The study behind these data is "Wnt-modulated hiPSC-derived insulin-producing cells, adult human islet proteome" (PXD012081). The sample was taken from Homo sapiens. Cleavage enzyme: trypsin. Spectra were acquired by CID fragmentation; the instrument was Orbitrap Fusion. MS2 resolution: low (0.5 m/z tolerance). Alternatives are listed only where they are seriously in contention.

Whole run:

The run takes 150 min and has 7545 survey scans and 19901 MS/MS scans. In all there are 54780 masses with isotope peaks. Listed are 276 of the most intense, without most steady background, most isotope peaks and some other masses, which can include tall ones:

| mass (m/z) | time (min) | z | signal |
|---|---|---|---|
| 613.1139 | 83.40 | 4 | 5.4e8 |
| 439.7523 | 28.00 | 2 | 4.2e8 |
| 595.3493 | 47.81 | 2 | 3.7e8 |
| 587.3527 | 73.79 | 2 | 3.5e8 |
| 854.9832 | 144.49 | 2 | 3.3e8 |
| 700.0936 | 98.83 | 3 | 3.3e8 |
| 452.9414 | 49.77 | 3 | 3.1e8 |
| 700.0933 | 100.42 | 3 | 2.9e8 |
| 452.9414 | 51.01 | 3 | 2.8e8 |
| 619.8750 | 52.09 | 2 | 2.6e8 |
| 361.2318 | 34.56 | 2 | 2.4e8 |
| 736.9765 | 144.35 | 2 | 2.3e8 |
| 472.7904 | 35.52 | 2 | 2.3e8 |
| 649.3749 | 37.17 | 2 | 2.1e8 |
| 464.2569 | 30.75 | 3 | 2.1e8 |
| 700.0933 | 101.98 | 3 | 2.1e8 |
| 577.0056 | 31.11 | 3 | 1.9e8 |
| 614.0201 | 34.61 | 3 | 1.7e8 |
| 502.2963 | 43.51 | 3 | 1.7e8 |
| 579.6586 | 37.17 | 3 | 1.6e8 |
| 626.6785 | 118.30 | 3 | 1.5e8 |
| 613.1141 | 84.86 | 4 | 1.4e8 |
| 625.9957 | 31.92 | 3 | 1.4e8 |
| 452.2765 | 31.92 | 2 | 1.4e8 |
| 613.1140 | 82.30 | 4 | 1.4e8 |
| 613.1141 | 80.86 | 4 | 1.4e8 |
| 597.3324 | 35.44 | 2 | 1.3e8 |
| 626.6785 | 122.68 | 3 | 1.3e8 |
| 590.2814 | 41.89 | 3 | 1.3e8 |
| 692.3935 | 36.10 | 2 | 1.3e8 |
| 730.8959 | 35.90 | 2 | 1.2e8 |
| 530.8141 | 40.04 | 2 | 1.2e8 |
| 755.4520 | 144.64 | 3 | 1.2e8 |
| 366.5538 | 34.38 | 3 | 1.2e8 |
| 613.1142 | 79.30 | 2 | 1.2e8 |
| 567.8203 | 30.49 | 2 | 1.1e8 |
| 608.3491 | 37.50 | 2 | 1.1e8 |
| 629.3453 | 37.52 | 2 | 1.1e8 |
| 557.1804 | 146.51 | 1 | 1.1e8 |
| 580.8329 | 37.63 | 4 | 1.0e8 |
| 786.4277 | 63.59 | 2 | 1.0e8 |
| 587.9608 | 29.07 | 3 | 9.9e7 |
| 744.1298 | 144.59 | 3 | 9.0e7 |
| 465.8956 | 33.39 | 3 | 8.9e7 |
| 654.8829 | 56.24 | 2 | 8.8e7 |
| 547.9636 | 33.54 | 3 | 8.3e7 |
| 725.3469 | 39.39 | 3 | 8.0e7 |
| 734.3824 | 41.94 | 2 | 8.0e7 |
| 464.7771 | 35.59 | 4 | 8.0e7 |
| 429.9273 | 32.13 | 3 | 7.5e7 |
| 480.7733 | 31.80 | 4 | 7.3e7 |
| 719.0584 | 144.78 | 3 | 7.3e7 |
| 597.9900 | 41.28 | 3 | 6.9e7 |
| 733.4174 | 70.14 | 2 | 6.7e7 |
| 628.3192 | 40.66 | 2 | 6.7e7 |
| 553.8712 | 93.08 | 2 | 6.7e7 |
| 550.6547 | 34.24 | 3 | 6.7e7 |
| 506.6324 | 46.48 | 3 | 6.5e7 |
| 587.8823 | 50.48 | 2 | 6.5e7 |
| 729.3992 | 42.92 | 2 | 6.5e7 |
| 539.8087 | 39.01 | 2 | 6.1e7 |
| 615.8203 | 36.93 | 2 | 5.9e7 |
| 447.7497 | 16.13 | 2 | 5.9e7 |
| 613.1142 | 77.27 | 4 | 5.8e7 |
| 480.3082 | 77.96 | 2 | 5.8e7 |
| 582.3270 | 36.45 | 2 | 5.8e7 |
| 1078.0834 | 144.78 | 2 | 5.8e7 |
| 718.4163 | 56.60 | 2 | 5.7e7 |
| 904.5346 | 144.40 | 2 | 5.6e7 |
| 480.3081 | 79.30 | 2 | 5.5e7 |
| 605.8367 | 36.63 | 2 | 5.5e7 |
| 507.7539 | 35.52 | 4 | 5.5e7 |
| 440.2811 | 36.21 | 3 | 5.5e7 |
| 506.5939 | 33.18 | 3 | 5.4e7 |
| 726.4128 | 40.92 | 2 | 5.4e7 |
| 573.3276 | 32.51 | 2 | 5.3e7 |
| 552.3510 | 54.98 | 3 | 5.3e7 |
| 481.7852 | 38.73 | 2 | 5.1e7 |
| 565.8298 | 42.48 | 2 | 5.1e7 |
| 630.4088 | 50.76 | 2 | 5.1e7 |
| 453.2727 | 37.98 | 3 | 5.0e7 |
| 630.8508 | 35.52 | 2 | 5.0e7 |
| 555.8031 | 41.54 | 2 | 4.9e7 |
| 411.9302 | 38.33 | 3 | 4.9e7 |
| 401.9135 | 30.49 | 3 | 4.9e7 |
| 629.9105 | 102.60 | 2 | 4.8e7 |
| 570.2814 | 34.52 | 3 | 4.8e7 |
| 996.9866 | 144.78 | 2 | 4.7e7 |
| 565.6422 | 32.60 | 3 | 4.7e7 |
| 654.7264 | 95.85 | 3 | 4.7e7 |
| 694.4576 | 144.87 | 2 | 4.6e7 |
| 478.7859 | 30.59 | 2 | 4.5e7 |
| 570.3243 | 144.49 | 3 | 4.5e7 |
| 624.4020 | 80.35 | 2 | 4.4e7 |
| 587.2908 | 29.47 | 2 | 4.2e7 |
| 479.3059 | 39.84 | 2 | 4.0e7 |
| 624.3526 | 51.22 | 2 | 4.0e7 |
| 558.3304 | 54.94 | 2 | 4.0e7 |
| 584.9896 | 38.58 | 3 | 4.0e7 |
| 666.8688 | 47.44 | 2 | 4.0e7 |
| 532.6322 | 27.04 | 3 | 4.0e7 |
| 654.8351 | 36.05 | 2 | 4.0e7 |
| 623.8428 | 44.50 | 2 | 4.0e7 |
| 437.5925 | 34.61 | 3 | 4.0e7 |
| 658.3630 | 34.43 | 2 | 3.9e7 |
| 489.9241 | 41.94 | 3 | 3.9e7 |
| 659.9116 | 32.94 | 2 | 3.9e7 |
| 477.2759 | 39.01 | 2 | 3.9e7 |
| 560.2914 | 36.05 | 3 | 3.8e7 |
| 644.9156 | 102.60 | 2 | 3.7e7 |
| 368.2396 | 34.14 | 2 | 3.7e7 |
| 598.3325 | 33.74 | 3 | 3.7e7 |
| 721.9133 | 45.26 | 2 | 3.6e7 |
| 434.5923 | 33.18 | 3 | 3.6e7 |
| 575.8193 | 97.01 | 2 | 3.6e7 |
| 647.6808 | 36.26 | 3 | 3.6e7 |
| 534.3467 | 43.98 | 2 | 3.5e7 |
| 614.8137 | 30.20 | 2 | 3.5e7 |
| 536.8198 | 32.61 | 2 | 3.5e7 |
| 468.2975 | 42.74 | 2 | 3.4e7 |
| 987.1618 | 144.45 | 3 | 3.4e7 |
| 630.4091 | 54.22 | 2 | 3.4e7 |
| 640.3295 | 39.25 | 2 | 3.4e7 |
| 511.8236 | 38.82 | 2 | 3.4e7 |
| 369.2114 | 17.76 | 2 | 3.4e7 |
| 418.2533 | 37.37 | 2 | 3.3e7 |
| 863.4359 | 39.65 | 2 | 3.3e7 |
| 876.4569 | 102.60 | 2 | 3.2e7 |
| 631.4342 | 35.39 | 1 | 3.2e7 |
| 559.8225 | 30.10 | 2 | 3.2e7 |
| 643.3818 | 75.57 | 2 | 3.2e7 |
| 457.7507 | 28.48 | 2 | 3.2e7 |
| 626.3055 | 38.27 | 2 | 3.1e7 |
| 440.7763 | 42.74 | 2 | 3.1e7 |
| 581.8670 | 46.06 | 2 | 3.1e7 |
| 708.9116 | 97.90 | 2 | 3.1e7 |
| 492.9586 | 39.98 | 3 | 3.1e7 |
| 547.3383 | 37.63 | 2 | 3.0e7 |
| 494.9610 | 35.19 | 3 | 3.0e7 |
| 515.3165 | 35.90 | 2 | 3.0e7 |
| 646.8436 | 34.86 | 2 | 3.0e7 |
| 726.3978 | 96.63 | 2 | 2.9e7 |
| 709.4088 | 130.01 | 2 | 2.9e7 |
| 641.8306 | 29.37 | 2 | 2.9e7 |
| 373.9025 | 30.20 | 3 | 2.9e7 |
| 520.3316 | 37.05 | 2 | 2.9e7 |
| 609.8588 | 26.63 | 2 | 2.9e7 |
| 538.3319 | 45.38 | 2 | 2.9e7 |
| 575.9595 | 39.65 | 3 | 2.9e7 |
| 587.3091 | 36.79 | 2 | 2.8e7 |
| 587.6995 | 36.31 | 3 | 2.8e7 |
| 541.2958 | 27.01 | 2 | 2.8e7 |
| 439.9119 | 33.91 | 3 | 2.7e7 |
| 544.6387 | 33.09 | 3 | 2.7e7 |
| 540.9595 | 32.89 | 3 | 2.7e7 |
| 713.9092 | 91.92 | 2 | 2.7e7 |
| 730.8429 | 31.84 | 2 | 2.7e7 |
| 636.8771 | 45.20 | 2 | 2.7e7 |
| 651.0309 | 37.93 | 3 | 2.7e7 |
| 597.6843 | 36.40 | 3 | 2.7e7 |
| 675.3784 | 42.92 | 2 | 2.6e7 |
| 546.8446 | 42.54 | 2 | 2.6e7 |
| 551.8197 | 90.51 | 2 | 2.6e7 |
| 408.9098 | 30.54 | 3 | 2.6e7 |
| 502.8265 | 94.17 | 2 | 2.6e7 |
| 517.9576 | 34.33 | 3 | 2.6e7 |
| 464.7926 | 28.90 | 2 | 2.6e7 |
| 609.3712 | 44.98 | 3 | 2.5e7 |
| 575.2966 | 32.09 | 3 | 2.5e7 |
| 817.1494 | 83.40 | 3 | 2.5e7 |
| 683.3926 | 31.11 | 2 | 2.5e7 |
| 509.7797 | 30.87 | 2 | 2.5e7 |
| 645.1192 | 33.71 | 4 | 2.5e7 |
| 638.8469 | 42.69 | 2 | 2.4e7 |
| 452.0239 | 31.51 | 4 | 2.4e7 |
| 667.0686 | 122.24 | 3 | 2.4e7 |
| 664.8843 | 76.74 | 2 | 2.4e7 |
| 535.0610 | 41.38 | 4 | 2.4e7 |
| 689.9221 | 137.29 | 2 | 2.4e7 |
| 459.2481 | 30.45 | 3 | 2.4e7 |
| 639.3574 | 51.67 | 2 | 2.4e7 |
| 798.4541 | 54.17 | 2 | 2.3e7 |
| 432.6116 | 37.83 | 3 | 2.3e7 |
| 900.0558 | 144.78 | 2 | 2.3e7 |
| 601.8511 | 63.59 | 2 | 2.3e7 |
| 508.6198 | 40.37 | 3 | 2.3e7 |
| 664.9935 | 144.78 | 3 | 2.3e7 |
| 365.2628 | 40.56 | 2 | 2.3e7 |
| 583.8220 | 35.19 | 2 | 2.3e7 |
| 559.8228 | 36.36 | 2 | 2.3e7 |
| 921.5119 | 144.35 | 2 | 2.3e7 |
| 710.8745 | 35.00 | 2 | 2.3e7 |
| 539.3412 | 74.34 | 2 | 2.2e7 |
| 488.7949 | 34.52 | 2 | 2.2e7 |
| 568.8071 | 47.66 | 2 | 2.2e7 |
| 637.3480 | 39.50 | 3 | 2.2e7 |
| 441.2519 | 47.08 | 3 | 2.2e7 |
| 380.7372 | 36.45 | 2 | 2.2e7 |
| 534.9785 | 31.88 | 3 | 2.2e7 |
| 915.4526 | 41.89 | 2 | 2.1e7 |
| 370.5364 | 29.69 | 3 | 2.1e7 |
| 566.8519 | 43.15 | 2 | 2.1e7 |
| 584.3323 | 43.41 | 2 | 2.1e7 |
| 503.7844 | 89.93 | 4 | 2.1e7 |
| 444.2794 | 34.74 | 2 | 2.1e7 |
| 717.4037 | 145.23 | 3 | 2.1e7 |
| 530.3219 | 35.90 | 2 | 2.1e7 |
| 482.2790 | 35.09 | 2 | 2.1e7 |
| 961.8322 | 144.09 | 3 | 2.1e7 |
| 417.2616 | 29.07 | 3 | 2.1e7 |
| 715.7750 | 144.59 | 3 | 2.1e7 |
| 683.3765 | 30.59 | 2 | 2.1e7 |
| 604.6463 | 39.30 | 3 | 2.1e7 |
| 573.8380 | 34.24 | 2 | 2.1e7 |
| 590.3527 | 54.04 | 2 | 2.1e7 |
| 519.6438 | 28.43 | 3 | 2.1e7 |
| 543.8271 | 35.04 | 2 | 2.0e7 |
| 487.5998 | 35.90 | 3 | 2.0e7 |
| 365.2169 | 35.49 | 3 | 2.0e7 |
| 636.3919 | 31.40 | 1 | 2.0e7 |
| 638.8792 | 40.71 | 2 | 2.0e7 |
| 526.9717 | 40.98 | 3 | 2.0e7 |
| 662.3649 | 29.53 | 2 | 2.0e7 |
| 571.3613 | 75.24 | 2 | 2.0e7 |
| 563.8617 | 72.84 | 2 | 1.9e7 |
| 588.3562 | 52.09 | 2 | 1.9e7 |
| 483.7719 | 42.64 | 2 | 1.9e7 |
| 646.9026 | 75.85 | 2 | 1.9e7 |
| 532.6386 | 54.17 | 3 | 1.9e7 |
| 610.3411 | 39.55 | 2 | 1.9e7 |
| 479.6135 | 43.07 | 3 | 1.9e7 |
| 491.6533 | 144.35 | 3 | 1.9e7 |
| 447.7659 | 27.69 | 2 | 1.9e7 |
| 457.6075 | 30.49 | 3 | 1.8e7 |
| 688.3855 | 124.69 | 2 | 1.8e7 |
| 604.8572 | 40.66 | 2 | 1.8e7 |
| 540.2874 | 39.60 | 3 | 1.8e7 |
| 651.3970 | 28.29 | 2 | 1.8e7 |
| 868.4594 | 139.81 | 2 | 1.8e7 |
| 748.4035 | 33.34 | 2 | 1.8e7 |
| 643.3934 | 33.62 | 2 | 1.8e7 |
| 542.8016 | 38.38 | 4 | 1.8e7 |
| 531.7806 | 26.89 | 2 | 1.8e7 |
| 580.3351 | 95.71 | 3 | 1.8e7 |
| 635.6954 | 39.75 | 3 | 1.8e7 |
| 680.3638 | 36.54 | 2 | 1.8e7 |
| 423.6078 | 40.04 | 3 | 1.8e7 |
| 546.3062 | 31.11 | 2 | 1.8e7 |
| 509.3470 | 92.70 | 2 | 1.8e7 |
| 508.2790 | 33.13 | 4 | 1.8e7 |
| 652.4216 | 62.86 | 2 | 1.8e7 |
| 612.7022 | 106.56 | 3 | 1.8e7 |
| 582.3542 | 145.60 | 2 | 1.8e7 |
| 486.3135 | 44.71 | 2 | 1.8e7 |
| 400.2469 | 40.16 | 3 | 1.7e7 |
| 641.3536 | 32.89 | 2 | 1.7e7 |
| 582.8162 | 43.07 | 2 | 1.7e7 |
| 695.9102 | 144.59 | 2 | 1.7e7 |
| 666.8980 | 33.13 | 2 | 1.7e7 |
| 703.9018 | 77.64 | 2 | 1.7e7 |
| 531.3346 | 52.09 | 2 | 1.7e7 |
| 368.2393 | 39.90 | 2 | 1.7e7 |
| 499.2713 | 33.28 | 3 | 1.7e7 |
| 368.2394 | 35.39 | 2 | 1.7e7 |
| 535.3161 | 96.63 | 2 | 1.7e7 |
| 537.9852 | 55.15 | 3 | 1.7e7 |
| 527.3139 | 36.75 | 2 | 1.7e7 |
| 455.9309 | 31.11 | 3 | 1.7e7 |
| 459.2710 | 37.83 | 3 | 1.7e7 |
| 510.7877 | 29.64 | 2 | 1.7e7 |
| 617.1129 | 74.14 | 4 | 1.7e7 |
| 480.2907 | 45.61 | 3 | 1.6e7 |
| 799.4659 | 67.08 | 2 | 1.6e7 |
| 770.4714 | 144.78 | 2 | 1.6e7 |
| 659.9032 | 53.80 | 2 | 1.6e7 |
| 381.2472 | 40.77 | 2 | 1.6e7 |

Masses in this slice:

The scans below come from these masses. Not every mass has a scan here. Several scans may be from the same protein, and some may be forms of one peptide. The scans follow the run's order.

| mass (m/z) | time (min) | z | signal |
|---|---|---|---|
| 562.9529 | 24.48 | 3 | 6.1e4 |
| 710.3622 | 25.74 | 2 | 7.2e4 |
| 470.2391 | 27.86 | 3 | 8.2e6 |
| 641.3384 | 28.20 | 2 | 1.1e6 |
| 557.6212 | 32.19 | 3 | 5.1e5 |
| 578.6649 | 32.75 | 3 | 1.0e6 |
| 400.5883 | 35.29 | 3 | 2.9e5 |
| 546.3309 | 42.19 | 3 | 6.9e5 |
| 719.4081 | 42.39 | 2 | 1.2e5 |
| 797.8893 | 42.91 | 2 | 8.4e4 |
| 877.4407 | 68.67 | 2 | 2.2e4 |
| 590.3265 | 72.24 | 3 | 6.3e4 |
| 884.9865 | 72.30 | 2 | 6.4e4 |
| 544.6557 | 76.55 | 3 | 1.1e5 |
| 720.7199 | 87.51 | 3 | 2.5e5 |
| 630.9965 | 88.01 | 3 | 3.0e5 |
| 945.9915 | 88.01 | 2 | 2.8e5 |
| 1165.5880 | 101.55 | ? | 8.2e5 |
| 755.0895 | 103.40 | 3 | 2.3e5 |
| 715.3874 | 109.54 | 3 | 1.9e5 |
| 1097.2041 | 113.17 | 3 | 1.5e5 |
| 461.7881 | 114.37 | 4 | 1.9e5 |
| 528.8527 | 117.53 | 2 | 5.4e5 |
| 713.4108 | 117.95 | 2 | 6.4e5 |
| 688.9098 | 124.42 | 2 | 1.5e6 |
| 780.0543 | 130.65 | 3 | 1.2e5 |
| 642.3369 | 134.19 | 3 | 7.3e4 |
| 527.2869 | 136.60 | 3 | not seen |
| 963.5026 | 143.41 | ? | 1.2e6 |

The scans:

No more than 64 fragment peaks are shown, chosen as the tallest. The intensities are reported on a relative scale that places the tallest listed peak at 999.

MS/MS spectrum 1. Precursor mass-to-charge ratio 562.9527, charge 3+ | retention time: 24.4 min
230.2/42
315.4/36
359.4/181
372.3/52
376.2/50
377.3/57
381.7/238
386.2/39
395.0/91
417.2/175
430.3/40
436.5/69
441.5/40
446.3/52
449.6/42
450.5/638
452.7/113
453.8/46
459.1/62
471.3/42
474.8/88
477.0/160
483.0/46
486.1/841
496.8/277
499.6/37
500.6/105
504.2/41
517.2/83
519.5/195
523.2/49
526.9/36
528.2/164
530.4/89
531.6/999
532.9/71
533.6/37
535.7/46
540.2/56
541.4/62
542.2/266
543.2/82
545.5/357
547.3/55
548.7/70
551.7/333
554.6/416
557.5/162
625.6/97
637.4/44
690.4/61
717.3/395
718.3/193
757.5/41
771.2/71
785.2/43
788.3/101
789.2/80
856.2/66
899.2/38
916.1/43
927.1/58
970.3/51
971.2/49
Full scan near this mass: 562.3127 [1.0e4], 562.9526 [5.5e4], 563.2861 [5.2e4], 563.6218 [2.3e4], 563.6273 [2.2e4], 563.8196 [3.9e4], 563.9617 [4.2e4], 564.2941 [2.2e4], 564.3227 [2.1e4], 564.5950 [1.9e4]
Best hit: (tmt)-HM(ox)GSIQAPTGDTAR
Confidence: likely
From: HEAT repeat-containing protein 6 (HEATR6, Q6AI08), if the peptide is right
Fragment matches: b7^2 or a2 at 486.1, b6^2 at 450.5, y7 at 717.3, y7 M+1 at 718.3, y7^2 at 359.4, y8 at 788.3, y8^2 at 395.0

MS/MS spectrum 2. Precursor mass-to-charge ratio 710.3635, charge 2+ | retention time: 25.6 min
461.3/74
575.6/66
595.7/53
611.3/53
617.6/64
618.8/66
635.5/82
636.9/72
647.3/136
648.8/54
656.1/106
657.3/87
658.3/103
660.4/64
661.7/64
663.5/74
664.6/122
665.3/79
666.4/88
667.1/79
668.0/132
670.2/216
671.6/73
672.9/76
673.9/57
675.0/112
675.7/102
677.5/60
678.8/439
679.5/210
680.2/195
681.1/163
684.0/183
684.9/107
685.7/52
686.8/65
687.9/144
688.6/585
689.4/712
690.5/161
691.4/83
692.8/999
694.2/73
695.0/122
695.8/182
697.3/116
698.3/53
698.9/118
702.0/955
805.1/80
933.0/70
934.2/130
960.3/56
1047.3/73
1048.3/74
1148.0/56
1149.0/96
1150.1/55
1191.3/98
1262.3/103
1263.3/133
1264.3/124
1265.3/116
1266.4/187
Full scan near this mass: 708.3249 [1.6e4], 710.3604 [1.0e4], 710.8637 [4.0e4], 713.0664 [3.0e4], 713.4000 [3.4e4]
Best hit: (tmt)-GSSWSAQNTPR
Confidence: probable
From: Protein virilizer homolog (VIRMA, Q69YN4)
Fragment matches: b4 at 647.3, b3 at 461.3

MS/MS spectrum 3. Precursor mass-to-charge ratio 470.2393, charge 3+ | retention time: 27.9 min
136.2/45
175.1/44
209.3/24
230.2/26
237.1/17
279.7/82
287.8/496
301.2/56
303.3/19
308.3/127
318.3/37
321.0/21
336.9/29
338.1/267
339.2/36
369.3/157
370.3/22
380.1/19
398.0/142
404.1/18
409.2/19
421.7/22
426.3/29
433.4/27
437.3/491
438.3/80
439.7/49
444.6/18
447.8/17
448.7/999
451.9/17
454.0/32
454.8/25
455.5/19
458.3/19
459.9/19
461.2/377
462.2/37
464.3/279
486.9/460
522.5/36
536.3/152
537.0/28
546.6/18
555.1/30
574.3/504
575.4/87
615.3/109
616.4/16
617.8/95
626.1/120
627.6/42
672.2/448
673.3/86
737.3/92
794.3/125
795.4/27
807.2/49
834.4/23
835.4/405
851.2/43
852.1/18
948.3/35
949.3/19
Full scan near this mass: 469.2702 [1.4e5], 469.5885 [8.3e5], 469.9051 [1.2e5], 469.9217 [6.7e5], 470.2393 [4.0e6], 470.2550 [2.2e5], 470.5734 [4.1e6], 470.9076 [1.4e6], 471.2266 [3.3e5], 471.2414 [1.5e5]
Best hit: (tmt)-AC(cam)PGGYHVYR
Confidence: confident
From: Pancreatic secretory granule membrane major glycoprotein GP2 (GP2, P55259)
Fragment matches: y4 at 574.3, y4^2 at 287.8, y3 at 437.3, b7^2 at 486.9, b5 at 672.2, b6 at 835.4, b2 at 461.2, precursor-H2O^3 at 464.3, y2 at 338.1, y5^2 at 369.3, b8^2 at 536.3, y6^2 at 398.0, b4^2 at 308.3, y6 at 794.3, b4 at 615.3, b9^2 at 617.8, y5 at 737.3, y4 M+1 at 575.4, b5 M+1 at 673.3, b3^2 at 279.7, y3 M+1 at 438.3, b1 at 301.2, y1 at 175.1, b2 M+1 at 462.2, b5^2 at 336.9, y7^2 at 426.3, y6 M+1 at 795.4, y7-NH3 at 834.4, b4 M+1 at 616.4

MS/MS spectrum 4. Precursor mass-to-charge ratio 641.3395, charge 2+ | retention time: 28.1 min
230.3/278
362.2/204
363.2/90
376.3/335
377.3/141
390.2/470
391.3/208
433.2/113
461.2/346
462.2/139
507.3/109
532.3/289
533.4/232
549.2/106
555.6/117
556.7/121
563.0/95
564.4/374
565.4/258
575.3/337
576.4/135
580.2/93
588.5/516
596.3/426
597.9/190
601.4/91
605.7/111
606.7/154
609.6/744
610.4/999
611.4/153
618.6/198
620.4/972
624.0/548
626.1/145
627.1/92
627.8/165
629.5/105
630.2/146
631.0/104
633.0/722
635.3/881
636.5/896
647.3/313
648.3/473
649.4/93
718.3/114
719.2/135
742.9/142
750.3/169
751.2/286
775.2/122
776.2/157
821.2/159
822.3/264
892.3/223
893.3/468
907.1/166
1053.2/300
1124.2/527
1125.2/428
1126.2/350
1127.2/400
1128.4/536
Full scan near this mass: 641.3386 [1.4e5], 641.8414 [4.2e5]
Best hit: (tmt)-C(cam)AADAGMK(tmt)
Confidence: confident
From: Lysophosphatidylserine lipase ABHD12 (ABHD12, Q8N2K0)
Fragment matches: y4 at 635.3, b1 at 390.2, y3 at 564.4, b2 at 461.2, y1 at 376.3, b4 at 647.3, b3 at 532.3, a1 at 362.2, b2 M+1 at 462.2, b5 at 718.3, a2 at 433.2, y2 at 507.3

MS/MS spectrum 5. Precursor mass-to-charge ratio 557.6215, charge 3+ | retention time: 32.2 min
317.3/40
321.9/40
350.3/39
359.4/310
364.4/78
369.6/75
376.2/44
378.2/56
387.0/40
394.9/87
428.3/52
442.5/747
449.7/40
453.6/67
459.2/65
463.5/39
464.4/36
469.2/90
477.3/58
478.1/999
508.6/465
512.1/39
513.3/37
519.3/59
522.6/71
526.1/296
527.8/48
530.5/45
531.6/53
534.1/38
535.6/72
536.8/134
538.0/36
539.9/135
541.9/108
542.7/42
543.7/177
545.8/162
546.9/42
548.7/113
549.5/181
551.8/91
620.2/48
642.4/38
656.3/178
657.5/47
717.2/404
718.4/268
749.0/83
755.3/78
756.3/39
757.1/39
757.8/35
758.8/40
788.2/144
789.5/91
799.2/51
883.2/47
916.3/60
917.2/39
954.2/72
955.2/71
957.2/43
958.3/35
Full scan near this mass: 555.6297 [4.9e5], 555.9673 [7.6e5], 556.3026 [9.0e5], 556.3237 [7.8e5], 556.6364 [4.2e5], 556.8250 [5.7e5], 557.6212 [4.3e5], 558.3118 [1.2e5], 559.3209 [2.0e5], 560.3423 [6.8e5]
Best hit: (tmt)-HMGSIQAPTGDTAR
Confidence: confident
From: HEAT repeat-containing protein 6 (HEATR6, Q6AI08)
Fragment matches: b7^2 at 478.1, b6^2 at 442.5, y7 at 717.2, y7^2 at 359.4, b8^2 at 526.1, y8 at 788.2, precursor-H2O^3 at 551.8, b7-NH3^2 or b7-H2O^2 at 469.2, y8^2 at 394.9, b13^2 at 749.0, b5 at 755.3, y9 at 916.3, y6 at 620.2, b6 at 883.2, y9 M+1 at 917.2, b5 M+1 at 756.3

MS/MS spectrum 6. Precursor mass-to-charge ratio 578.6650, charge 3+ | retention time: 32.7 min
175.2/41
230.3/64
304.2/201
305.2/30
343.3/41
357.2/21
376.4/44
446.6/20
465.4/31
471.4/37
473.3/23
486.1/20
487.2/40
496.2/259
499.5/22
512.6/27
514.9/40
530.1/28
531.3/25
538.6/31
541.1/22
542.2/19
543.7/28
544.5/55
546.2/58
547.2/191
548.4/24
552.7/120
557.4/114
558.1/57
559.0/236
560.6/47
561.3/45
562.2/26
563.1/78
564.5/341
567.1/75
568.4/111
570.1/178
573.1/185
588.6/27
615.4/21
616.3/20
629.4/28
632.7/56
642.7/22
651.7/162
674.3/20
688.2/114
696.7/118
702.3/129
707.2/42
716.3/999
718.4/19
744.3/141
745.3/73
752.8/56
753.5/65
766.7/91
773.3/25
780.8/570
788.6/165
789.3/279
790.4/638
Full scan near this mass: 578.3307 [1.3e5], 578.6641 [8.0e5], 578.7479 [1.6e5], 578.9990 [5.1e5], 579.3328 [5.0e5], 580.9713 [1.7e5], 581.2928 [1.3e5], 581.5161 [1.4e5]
Best hit: (tmt)-LQSGEVTK(tmt)EER
Confidence: confident
From: Putative monooxygenase p33MONOX (KIAA1191, Q96A73)
Fragment matches: b9^2 at 716.3, y4 at 790.4, b10^2 at 780.8, y6^2 at 496.2, y2 at 304.2, b8^2 at 651.7, b5 at 744.3, y10^2 at 696.7, b5 M+1 at 745.3, y1 at 175.2, b1 at 343.3, b2 at 471.4, b4 at 615.4

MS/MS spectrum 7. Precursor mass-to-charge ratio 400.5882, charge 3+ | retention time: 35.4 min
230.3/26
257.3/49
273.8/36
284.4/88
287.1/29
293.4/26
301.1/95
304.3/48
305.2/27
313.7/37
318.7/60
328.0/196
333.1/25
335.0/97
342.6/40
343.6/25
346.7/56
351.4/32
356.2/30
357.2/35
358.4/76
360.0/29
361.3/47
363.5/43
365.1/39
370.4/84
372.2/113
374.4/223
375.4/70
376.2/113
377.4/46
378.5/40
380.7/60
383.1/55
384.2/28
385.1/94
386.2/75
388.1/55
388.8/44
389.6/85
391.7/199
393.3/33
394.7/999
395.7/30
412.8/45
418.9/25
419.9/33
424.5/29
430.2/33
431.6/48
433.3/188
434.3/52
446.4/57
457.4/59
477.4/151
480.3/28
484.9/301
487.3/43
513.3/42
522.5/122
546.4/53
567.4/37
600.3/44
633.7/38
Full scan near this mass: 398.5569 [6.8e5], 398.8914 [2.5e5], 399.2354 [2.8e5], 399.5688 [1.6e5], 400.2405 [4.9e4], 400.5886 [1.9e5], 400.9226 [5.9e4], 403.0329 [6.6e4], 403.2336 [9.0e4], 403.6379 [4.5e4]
Best hit: (tmt)-GSILSHK(tmt)
Confidence: confident
From: Sortilin-related receptor (SORL1, Q92673) (or a close relative)
Fragment matches: precursor-H2O^3 at 394.7, b2 at 374.4, y1 at 376.2, b4^2 or y3^2 at 301.1, b2 M+1 at 375.4, b3 at 487.3, y2 at 513.3, b1 at 287.1

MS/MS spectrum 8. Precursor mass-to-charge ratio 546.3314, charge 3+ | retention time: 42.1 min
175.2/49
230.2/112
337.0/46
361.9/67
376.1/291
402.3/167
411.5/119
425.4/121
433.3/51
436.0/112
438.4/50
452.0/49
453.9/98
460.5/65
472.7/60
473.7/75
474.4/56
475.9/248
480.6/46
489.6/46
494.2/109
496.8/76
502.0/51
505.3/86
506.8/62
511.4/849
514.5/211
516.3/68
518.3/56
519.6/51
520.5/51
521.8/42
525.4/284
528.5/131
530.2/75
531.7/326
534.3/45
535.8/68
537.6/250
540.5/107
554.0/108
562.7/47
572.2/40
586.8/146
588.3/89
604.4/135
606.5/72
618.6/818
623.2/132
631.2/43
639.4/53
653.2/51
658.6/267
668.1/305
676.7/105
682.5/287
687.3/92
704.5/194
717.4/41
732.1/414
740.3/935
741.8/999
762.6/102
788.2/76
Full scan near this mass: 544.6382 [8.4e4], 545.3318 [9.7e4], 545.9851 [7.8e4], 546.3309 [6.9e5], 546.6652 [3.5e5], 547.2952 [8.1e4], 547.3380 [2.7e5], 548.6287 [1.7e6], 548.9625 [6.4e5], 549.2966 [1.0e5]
Best hit: (tmt)-YK(tmt)VTVGEVQR
Confidence: confident
From: Transcription factor AP-2-beta (TFAP2B, Q92481) (or a close relative)
Fragment matches: b7^2 at 618.6, b9^2 at 732.1, b8^2 at 668.1, b5^2 at 525.4, b4^2 at 475.9, y3 at 402.3, y9^2 at 623.2, b3^2 at 425.4, b6^2 at 554.0, precursor-H2O^3 at 540.5, y6 at 687.3, y5 at 588.3, y1 at 175.2

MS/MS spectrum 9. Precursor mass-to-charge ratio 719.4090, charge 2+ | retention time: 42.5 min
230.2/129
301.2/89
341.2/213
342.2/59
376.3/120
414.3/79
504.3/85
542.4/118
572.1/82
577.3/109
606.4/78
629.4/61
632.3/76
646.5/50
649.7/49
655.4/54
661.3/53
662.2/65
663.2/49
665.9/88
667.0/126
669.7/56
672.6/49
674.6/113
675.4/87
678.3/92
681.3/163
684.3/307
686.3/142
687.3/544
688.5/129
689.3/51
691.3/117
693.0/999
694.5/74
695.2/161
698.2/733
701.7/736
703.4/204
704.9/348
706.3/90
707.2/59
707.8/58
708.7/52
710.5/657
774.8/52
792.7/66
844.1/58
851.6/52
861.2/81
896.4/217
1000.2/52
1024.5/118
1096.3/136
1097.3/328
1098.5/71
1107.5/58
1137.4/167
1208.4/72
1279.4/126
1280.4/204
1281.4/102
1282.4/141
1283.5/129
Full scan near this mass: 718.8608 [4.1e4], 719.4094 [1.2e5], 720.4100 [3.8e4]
Best hit: unidentified

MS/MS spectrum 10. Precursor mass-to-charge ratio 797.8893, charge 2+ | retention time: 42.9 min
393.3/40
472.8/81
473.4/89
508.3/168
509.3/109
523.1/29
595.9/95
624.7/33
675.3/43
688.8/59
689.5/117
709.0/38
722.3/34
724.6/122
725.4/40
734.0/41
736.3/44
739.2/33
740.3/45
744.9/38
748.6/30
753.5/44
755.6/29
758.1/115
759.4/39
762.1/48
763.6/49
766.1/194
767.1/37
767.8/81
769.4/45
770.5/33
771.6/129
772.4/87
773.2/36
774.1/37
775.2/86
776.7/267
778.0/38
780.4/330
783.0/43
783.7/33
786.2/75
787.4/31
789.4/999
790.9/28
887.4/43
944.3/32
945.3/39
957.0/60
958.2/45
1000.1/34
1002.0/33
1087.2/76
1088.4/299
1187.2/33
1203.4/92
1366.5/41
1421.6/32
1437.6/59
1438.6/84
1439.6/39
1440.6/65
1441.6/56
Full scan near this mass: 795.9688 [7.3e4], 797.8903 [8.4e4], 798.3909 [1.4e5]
Best hit: (tmt)-YDSGSFATQAYR
Confidence: confident
From: Putative monooxygenase p33MONOX (KIAA1191, Q96A73)
Fragment matches: b2 at 508.3, y10 at 1087.2, b7 at 957.0, b7 M+1 at 958.2, y6 at 709.0, y9 at 1000.1, b5 at 739.2

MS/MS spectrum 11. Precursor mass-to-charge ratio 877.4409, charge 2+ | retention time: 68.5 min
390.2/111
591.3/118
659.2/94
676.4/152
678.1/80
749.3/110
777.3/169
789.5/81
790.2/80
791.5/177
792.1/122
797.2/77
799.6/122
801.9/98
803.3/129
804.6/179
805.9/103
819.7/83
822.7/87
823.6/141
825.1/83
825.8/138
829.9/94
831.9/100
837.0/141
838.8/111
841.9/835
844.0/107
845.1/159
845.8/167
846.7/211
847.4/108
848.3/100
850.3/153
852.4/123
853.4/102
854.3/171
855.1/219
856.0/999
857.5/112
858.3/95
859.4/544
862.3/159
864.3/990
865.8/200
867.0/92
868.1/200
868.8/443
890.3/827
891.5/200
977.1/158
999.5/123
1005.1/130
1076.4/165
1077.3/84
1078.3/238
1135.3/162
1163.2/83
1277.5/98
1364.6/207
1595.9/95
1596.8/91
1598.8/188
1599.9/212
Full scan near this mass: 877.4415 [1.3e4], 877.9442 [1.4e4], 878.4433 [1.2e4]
Best hit: (tmt)-C(cam)SNSADITGPSFIR
Confidence: confident
From: Rho GTPase-activating protein 29 (ARHGAP29, Q52LW3)
Fragment matches: b6 at 864.3, y8 at 890.3, b8 at 1078.3, y13 at 1364.6, y8 M+1 at 891.5, precursor-H2O^2 at 868.1, y7 at 777.3, y10 at 1076.4, b9 at 1135.3, b7 at 977.1, b5 at 749.3, y12 at 1277.5, y6-NH3 at 659.2, y10 M+1 at 1077.3, b4 at 678.1

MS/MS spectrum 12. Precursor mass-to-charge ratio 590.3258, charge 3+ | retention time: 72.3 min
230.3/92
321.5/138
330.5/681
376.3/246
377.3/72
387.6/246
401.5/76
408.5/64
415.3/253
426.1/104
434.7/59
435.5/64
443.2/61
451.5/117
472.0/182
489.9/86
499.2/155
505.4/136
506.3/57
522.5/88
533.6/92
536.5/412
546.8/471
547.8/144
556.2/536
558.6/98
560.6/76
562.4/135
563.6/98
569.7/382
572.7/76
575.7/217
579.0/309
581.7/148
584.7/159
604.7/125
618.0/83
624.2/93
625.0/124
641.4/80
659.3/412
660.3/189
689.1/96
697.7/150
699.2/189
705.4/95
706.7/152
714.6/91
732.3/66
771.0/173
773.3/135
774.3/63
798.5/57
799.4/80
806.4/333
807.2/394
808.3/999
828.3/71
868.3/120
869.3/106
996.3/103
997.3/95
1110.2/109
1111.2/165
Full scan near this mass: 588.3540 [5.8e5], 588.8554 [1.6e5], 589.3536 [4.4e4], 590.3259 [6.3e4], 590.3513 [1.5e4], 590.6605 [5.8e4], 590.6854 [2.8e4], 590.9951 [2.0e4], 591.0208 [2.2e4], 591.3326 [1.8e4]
Best hit: (tmt)-FLNTYQNPGEK(tmt)
Confidence: confident
From: Paraneoplastic antigen Ma1 (PNMA1, Q8ND90)
Fragment matches: y4^2 at 330.5, b7^2 at 556.2, b7-H2O^2 at 546.8, y4 at 659.3, y1 at 376.3, y5^2 at 387.6, y4 M+1 at 660.3, precursor-H2O^3 at 584.7, b6^2 at 499.2, b10^2 at 697.7, y2 at 505.4, y3 at 562.4, y5 at 773.3, b5 at 868.3, y6^2 at 451.5, b4 at 705.4, b6-H2O^2 at 489.9, y4-H2O at 641.4, y5 M+1 at 774.3, b5^2 at 434.7, y2 M+1 at 506.3

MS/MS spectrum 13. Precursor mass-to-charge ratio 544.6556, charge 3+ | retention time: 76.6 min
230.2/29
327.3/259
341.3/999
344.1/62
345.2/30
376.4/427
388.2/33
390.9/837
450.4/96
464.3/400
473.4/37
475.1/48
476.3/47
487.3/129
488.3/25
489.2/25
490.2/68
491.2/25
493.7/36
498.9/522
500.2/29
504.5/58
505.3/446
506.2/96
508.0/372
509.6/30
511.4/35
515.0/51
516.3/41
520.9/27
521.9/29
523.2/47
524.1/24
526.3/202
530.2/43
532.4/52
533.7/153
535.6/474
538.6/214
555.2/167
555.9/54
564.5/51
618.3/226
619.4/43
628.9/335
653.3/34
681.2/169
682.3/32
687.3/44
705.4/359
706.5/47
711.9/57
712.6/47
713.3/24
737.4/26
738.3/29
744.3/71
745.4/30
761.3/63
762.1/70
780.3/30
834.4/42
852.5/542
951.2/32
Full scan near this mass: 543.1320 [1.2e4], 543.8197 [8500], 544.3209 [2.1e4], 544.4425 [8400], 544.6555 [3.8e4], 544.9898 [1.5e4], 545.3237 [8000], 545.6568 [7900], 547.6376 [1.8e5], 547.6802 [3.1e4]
Best hit: (tmt)-SAVGHVFSLEK(tmt)
Confidence: confident
From: Protein virilizer homolog (VIRMA, Q69YN4)
Fragment matches: b5^2 at 341.3, b6^2 at 390.9, y5 at 852.5, b8-H2O^2 at 498.9, y2 at 505.3, y1 at 376.4, b7^2 at 464.3, b8^2 at 508.0, y4 at 705.4, b10^2 at 628.9, y3 at 618.3, precursor-H2O^3 at 538.6, b4-H2O at 526.3, b5 at 681.2, b9-H2O^2 at 555.2, b3 at 487.3, y2 M+1 at 506.2, y4 M+1 at 706.5, y6^2 at 476.3, y3 M+1 at 619.4, b2 at 388.2, b5 M+1 at 682.3

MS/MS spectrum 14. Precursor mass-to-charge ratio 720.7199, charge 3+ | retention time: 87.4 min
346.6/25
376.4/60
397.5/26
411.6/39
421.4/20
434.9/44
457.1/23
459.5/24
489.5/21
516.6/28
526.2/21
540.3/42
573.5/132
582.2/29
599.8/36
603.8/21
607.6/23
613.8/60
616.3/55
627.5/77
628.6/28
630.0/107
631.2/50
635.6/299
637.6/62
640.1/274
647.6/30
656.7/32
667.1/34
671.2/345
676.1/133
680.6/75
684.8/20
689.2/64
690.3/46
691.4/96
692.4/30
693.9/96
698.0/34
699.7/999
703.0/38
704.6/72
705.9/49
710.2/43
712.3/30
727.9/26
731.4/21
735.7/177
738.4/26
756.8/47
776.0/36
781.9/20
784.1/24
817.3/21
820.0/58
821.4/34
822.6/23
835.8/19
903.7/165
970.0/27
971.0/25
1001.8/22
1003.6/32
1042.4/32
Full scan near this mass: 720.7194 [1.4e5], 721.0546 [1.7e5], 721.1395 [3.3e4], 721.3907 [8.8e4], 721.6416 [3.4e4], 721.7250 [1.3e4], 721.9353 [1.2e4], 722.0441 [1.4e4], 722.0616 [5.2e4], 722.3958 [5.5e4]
Best hit: (tmt)-K(tmt)SFPC(cam)FDEPAM(ox)K(tmt)
Confidence: confident
From: Aminopeptidase N (ANPEP, P15144)
Fragment matches: b7^2 at 671.2, b8^2 at 735.7, y4 at 691.4, y1 at 376.4, b3 at 821.4, y4 M+1 at 692.4, b3 M+1 at 822.6

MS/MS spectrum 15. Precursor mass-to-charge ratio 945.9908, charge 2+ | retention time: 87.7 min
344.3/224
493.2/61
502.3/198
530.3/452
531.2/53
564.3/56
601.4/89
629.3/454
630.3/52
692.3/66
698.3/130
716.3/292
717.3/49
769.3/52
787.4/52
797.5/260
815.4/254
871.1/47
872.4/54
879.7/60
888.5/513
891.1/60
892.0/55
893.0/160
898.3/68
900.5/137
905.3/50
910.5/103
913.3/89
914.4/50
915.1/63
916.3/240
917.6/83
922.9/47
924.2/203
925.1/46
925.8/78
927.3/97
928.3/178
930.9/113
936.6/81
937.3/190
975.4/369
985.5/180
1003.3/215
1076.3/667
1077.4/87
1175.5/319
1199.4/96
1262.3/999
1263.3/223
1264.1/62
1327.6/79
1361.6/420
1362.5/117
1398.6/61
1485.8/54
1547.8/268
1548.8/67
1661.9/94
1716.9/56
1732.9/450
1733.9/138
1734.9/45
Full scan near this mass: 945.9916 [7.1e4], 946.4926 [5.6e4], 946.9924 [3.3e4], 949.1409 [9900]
Best hit: (tmt)-NWVSVTSPVQASAC(cam)R
Confidence: confident
From: Pancreatic secretory granule membrane major glycoprotein GP2 (GP2, P55259)
Fragment matches: y12 at 1262.3, y10 at 1076.3, y8 at 888.5, b3 at 629.3, b2 at 530.3, y13 at 1361.6, y9 at 975.4, y11 at 1175.5, b4 at 716.3, y14 at 1547.8, b5-H2O at 797.5, b5 at 815.4, b6 at 916.3, b1 at 344.3, y12 M+1 at 1263.3, b7 at 1003.3, a2 at 502.3, b7-H2O at 985.5, b4-H2O at 698.3, y13 M+1 at 1362.5, b9 at 1199.4, a3 at 601.4, y10 M+1 at 1077.4, b10 at 1327.6, b6-H2O at 898.3, y14 M+1 at 1548.8, y6 at 692.3, b11 at 1398.6, y4 at 493.2, y5 at 564.3, b14 at 1716.9, b12 at 1485.8, b2 M+1 at 531.2, b3 M+1 at 630.3, a5 at 787.4, b4 M+1 at 717.3

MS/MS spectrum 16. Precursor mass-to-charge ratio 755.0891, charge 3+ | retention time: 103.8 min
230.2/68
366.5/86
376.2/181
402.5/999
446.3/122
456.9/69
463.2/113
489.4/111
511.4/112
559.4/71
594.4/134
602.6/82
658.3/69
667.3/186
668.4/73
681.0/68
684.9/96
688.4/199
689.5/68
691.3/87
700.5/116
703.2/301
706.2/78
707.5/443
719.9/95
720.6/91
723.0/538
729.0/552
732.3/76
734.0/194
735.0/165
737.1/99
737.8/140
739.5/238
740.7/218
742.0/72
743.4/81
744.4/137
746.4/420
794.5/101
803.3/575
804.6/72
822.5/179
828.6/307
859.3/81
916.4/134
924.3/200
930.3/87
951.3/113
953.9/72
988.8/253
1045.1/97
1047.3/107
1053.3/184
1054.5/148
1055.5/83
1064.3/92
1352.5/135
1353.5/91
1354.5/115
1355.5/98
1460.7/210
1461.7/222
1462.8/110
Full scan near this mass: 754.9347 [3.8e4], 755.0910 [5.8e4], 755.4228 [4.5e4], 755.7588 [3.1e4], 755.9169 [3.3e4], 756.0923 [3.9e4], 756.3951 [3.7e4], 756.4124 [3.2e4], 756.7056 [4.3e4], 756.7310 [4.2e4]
Best hit: (tmt)-TK(tmt)N(deam)LSSNEAISLEEIR
Confidence: confident
From: DNA-dependent protein kinase catalytic subunit (PRKDC, P78527)
Fragment matches: b3^2 at 402.5, b3 or b11^2 at 803.3, y6 at 746.4, b9^2 at 703.2, b14^2 at 988.8, y13 M+1 at 1461.7, y13 at 1460.7, b13^2 at 924.3, b2 at 688.4, b8^2 at 667.3, b4 at 916.4, b15^2 at 1045.1, y8 at 930.3, y7 or b12^2 at 859.3, y8-H2O^2 at 456.9, b8-H2O^2 at 658.3, b2 M+1 at 689.5

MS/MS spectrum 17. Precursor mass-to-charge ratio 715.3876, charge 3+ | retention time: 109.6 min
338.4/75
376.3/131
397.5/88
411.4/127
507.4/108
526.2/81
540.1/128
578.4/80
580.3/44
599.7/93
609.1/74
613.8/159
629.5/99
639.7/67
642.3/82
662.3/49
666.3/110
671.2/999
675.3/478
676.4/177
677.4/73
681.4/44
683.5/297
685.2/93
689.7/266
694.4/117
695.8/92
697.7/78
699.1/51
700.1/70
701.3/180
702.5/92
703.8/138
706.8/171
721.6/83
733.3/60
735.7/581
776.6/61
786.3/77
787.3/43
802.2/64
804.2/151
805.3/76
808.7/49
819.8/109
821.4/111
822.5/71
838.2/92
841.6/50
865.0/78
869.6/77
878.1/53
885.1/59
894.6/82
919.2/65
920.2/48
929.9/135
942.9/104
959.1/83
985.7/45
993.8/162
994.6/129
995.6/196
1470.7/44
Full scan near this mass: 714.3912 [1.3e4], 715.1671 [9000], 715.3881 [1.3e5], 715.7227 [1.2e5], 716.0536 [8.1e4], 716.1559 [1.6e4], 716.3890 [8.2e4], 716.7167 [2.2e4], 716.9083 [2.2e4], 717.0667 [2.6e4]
Against scan 14, the neutral mass is about 16.00 Da lighter. Recurring here: that scan's b3, b7^2 and y1. Shifted by that mass: that scan's y4 to 675.3.
Best hit: (tmt)-K(tmt)SFPC(cam)FDEPAMK(tmt)
Confidence: confident
From: Aminopeptidase N (ANPEP, P15144)
Fragment matches: b7^2 at 671.2, y10^2 or b8^2 at 735.7, y4 at 675.3, y4 M+1 at 676.4, y8^2 or b6^2 at 613.8, y5 at 804.2, y1 at 376.3, b5^2 at 540.1, b3^2 at 411.4, b3 at 821.4, b10^2 at 819.8, y2 at 507.4, y3 at 578.4, y5-H2O at 786.3, y5 M+1 at 805.3, b3 M+1 at 822.5, b11^2 at 885.1, y10 at 1470.7

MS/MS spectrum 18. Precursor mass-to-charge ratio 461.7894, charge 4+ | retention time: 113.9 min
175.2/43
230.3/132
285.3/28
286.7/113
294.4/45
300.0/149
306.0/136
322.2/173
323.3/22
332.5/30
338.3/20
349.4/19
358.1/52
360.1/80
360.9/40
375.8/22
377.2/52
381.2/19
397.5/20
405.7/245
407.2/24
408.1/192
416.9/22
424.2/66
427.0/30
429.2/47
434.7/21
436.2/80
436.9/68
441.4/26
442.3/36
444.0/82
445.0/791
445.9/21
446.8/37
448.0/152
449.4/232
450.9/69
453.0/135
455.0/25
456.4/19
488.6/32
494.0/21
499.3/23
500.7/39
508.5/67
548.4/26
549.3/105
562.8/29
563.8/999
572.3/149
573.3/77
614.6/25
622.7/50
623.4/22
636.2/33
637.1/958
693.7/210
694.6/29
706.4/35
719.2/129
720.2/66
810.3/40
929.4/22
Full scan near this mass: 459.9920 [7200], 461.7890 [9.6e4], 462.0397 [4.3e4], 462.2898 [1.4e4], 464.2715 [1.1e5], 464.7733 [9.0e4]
Best hit: (tmt)-K(tmt)QVTPLFIHFR
Confidence: confident
From: Aminopeptidase N (ANPEP, P15144)
Fragment matches: b6^2 at 563.8, b7^2 at 637.1, b8^2 at 693.7, y2 at 322.2, y4 at 572.3, y3^2 at 230.3, y5 at 719.2, y4^2 at 286.7, y5^2 at 360.1, y5 M+1 at 720.2, y1 at 175.2, y6^2 at 416.9

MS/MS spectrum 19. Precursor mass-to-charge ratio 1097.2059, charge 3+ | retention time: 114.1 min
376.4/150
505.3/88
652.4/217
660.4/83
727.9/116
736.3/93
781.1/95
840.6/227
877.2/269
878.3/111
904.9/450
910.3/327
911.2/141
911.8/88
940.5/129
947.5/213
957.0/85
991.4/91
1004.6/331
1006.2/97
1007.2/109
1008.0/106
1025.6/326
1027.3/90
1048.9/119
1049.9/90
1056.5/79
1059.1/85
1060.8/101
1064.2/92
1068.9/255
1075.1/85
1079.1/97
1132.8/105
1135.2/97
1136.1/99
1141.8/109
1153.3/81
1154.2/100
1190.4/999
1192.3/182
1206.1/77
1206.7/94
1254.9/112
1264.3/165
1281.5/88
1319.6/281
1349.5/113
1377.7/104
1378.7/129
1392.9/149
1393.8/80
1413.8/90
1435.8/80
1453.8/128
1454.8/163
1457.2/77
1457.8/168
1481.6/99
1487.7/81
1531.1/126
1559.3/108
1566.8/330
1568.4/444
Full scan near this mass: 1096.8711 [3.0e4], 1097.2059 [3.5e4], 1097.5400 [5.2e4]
Best hit: (tmt)-SFGTRPLSSGFSPEEAQ(deam)QQDEEFEK(tmt)
Confidence: possible
Lower-ranked matches: (tmt)-SFGTRPLSSGFSPEEAQQ(deam)QDEEFEK(tmt) - unlikely; (tmt)-SFGTRPLSSGFSPEEAQQQ(deam)DEEFEK(tmt) - unlikely; (tmt)-SFGTRPLSSGFSPEEAQQQDEEFEK(tmt) selected as M+1 - unlikely
From: 182 kDa tankyrase-1-binding protein (TNKS1BP1, Q9C0C2)
Fragment matches, taking the likeliest candidate: b20^2 at 1190.4, b15^2 at 904.9, b17^2 at 1004.6, y5 at 910.3, y6 at 1025.6, b22^2 at 1319.6, b14^2 at 840.6, y3 at 652.4, b24^2 at 1457.8, y1 at 376.4, y5 M+1 at 911.2, b16^2 at 940.5, b12 at 1453.8, y10 at 1481.6, y23^2 at 1413.8, y2 at 505.3, y8 at 1281.5, y24^2 at 1487.7, b12-H2O at 1435.8

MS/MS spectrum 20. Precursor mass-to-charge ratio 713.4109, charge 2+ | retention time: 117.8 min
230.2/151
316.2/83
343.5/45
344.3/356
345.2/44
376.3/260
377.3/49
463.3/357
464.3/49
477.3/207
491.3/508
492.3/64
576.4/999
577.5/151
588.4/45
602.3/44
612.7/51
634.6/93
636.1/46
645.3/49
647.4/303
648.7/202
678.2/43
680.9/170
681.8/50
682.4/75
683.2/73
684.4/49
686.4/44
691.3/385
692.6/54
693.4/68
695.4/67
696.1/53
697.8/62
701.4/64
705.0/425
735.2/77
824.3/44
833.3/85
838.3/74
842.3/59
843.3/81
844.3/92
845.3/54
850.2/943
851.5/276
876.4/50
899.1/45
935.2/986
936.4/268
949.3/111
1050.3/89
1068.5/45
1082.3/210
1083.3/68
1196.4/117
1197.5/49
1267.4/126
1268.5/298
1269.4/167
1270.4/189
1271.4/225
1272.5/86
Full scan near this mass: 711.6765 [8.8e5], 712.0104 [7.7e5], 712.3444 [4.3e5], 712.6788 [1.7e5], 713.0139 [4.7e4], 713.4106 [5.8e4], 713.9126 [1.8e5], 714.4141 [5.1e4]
Best hit: (tmt)-NFPFDVTK(tmt)
Confidence: confident
From: RNA-binding protein 12B (RBM12B, Q8IXT5)
Fragment matches: y3 at 576.4, y6 at 935.2, b5 at 850.2, b2 at 491.3, y4 at 691.3, a2 at 463.3, b1 at 344.3, y6 M+1 at 936.4, y1 at 376.3, y7 at 1082.3, y2 at 477.3, y3 M+1 at 577.5, b6 at 949.3, b7 at 1050.3, b5-NH3 at 833.3, a1 at 316.2, b4 at 735.2, y5 at 838.3, y7 M+1 at 1083.3, b2 M+1 at 492.3, y1 M+1 at 377.3, b3 at 588.4

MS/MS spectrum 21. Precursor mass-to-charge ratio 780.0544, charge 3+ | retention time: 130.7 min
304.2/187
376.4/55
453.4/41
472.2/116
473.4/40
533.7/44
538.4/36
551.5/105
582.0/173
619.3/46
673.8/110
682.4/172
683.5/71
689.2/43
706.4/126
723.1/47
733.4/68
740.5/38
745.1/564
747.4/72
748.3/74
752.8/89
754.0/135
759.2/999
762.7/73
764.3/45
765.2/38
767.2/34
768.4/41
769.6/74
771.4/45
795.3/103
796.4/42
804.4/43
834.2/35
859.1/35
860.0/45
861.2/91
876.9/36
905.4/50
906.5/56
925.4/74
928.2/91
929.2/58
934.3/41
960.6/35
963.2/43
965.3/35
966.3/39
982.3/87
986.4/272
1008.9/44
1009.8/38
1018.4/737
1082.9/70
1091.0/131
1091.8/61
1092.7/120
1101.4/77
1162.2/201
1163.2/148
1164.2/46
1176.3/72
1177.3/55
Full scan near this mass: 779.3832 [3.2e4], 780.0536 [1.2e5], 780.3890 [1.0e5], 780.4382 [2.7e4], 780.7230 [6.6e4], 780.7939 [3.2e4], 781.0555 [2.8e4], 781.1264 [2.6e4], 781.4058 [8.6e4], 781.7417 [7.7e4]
Best hit: (tmt)-NGAPIIM(ox)SFPHFYQADER
Confidence: confident
From: Lysosome membrane protein 2 (SCARB2, Q14108)
Fragment matches: b16^2 at 1018.4, y9 at 1162.2, y2 at 304.2, y9^2 at 582.0, b5 at 682.4, y9 M+1 at 1163.2, b3 at 472.2, b6 at 795.3, b13^2 at 861.2, y7 at 928.2, b5 M+1 at 683.5, y7 M+1 at 929.2, b6 M+1 at 796.4

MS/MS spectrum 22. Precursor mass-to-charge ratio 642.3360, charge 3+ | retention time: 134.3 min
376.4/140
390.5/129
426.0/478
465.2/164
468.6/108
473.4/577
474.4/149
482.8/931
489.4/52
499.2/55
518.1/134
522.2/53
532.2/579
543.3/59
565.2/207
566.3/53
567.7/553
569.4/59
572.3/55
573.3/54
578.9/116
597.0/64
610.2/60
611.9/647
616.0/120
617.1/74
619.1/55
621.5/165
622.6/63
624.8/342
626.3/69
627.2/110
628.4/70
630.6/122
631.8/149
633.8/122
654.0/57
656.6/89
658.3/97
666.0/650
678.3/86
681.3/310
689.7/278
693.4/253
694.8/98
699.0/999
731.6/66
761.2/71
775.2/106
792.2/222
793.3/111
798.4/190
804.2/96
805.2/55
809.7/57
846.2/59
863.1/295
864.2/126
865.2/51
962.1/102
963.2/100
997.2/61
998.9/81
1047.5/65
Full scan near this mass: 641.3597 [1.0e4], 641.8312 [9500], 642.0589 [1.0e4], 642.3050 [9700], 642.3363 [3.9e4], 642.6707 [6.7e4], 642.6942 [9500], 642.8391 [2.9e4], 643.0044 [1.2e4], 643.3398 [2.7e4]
Best hit: (tmt)-IHMPAALVANLC(cam)DDR
Confidence: confident
From: Choline dehydrogenase, mitochondrial (CHDH, Q8NE62)
Fragment matches: b7^2 at 482.8, b8^2 at 532.2, b9^2 at 567.7, b6^2 at 426.0, b10^2 at 624.8, b11^2 at 681.3, y7 at 863.1, y6 or y14^2 at 792.2, y4 at 565.2, b5^2 at 390.5, y7 M+1 at 864.2, y6-NH3 at 775.2, y12^2 at 658.3, y5 at 678.3, y4 M+1 at 566.3

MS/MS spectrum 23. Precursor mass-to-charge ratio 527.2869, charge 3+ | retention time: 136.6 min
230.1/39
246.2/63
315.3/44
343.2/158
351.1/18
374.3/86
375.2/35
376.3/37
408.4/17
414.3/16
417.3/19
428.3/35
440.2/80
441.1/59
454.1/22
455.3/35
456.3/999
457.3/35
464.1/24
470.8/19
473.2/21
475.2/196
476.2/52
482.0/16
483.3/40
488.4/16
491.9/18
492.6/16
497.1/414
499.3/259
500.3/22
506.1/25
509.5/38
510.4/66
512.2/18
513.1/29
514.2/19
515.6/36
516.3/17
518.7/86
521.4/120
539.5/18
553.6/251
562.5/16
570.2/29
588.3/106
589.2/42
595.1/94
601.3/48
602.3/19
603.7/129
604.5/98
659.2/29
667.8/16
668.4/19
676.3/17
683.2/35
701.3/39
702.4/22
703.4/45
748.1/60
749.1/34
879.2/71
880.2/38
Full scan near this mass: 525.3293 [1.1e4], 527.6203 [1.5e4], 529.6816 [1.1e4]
Best hit: (tmt)-ADNAFMLLTQAR
Confidence: confident
From: BTB/POZ domain-containing protein 1 (BTBD1, Q9H0C5) (or a close relative)
Fragment matches: b7^2 at 497.1, b8^2 at 553.6, y4 at 475.2, b9^2 at 603.7, precursor-H2O^3 at 521.4, y5 at 588.3, b9-H2O^2 at 595.1, y3 at 374.3, b6^2 at 440.2, y2 at 246.2, y4 M+1 at 476.2, b4 at 601.3, b11^2 at 703.4, y5 M+1 at 589.2, y6 at 701.3, y6 M+1 at 702.4, b4 M+1 at 602.3

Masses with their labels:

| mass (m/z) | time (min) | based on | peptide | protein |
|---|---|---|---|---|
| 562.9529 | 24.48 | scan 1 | (tmt)-HM(ox)GSIQAPTGDTAR (uncertain) | HEATR6, if the peptide is right |
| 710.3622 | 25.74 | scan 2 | (tmt)-GSSWSAQNTPR | VIRMA |
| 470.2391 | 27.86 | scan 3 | (tmt)-AC(cam)PGGYHVYR | GP2 |
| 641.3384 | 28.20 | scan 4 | (tmt)-C(cam)AADAGMK(tmt) | ABHD12 |
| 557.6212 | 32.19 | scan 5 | (tmt)-HMGSIQAPTGDTAR | HEATR6 |
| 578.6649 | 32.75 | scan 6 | (tmt)-LQSGEVTK(tmt)EER | KIAA1191 |
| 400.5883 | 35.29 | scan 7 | (tmt)-GSILSHK(tmt) | SORL1 (or a close relative) |
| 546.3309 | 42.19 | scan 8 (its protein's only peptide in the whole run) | (tmt)-YK(tmt)VTVGEVQR | TFAP2B (or a close relative) (rests on one peptide) |
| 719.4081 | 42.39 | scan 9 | no label | - |
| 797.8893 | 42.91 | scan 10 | (tmt)-YDSGSFATQAYR | KIAA1191 |
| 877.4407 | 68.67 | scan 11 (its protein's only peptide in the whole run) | (tmt)-C(cam)SNSADITGPSFIR | ARHGAP29 (rests on one peptide) |
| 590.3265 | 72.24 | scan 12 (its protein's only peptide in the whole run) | (tmt)-FLNTYQNPGEK(tmt) | PNMA1 (rests on one peptide) |
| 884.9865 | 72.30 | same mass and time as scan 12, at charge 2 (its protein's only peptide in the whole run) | (tmt)-FLNTYQNPGEK(tmt) | PNMA1 (rests on one peptide) |
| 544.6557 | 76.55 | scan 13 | (tmt)-SAVGHVFSLEK(tmt) | VIRMA |
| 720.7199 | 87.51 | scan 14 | (tmt)-K(tmt)SFPC(cam)FDEPAM(ox)K(tmt) | ANPEP |
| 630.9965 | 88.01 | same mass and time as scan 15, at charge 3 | (tmt)-NWVSVTSPVQASAC(cam)R | GP2 |
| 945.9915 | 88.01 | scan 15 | (tmt)-NWVSVTSPVQASAC(cam)R | GP2 |
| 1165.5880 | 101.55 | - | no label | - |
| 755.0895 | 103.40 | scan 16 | (tmt)-TK(tmt)N(deam)LSSNEAISLEEIR | PRKDC |
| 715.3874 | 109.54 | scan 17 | (tmt)-K(tmt)SFPC(cam)FDEPAMK(tmt) | ANPEP |
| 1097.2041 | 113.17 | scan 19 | (tmt)-SFGTRPLSSGFSPEEAQ(deam)QQDEEFEK(tmt) (modification uncertain) | TNKS1BP1 |
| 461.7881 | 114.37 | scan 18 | (tmt)-K(tmt)QVTPLFIHFR | ANPEP |
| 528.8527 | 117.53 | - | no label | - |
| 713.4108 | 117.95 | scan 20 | (tmt)-NFPFDVTK(tmt) | RBM12B |
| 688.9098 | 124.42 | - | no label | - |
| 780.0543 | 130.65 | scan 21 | (tmt)-NGAPIIM(ox)SFPHFYQADER | SCARB2 |
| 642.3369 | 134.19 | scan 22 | (tmt)-IHMPAALVANLC(cam)DDR | CHDH |
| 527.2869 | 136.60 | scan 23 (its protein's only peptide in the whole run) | (tmt)-ADNAFMLLTQAR | BTBD1 (or a close relative) (rests on one peptide) |
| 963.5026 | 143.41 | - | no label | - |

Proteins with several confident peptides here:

- Scans 2 and 13: 2 peptides of Protein virilizer homolog (VIRMA, Q69YN4). These scans cover residues 810-820 and 1724-1734 of its 1812 residues.
- Scans 3 and 15: 2 peptides of Pancreatic secretory granule membrane major glycoprotein GP2 (GP2, P55259). These scans cover residues 156-165 and 271-285 of its 537 residues.
- Scans 6 and 10: 2 peptides of Putative monooxygenase p33MONOX (KIAA1191, Q96A73). These scans cover residues 157-167 and 234-245 of its 305 residues.
- Scans 14, 17 and 18: 2 peptides of Aminopeptidase N (ANPEP, P15144). These scans cover residues 219-230 and 724-734 of its 967 residues.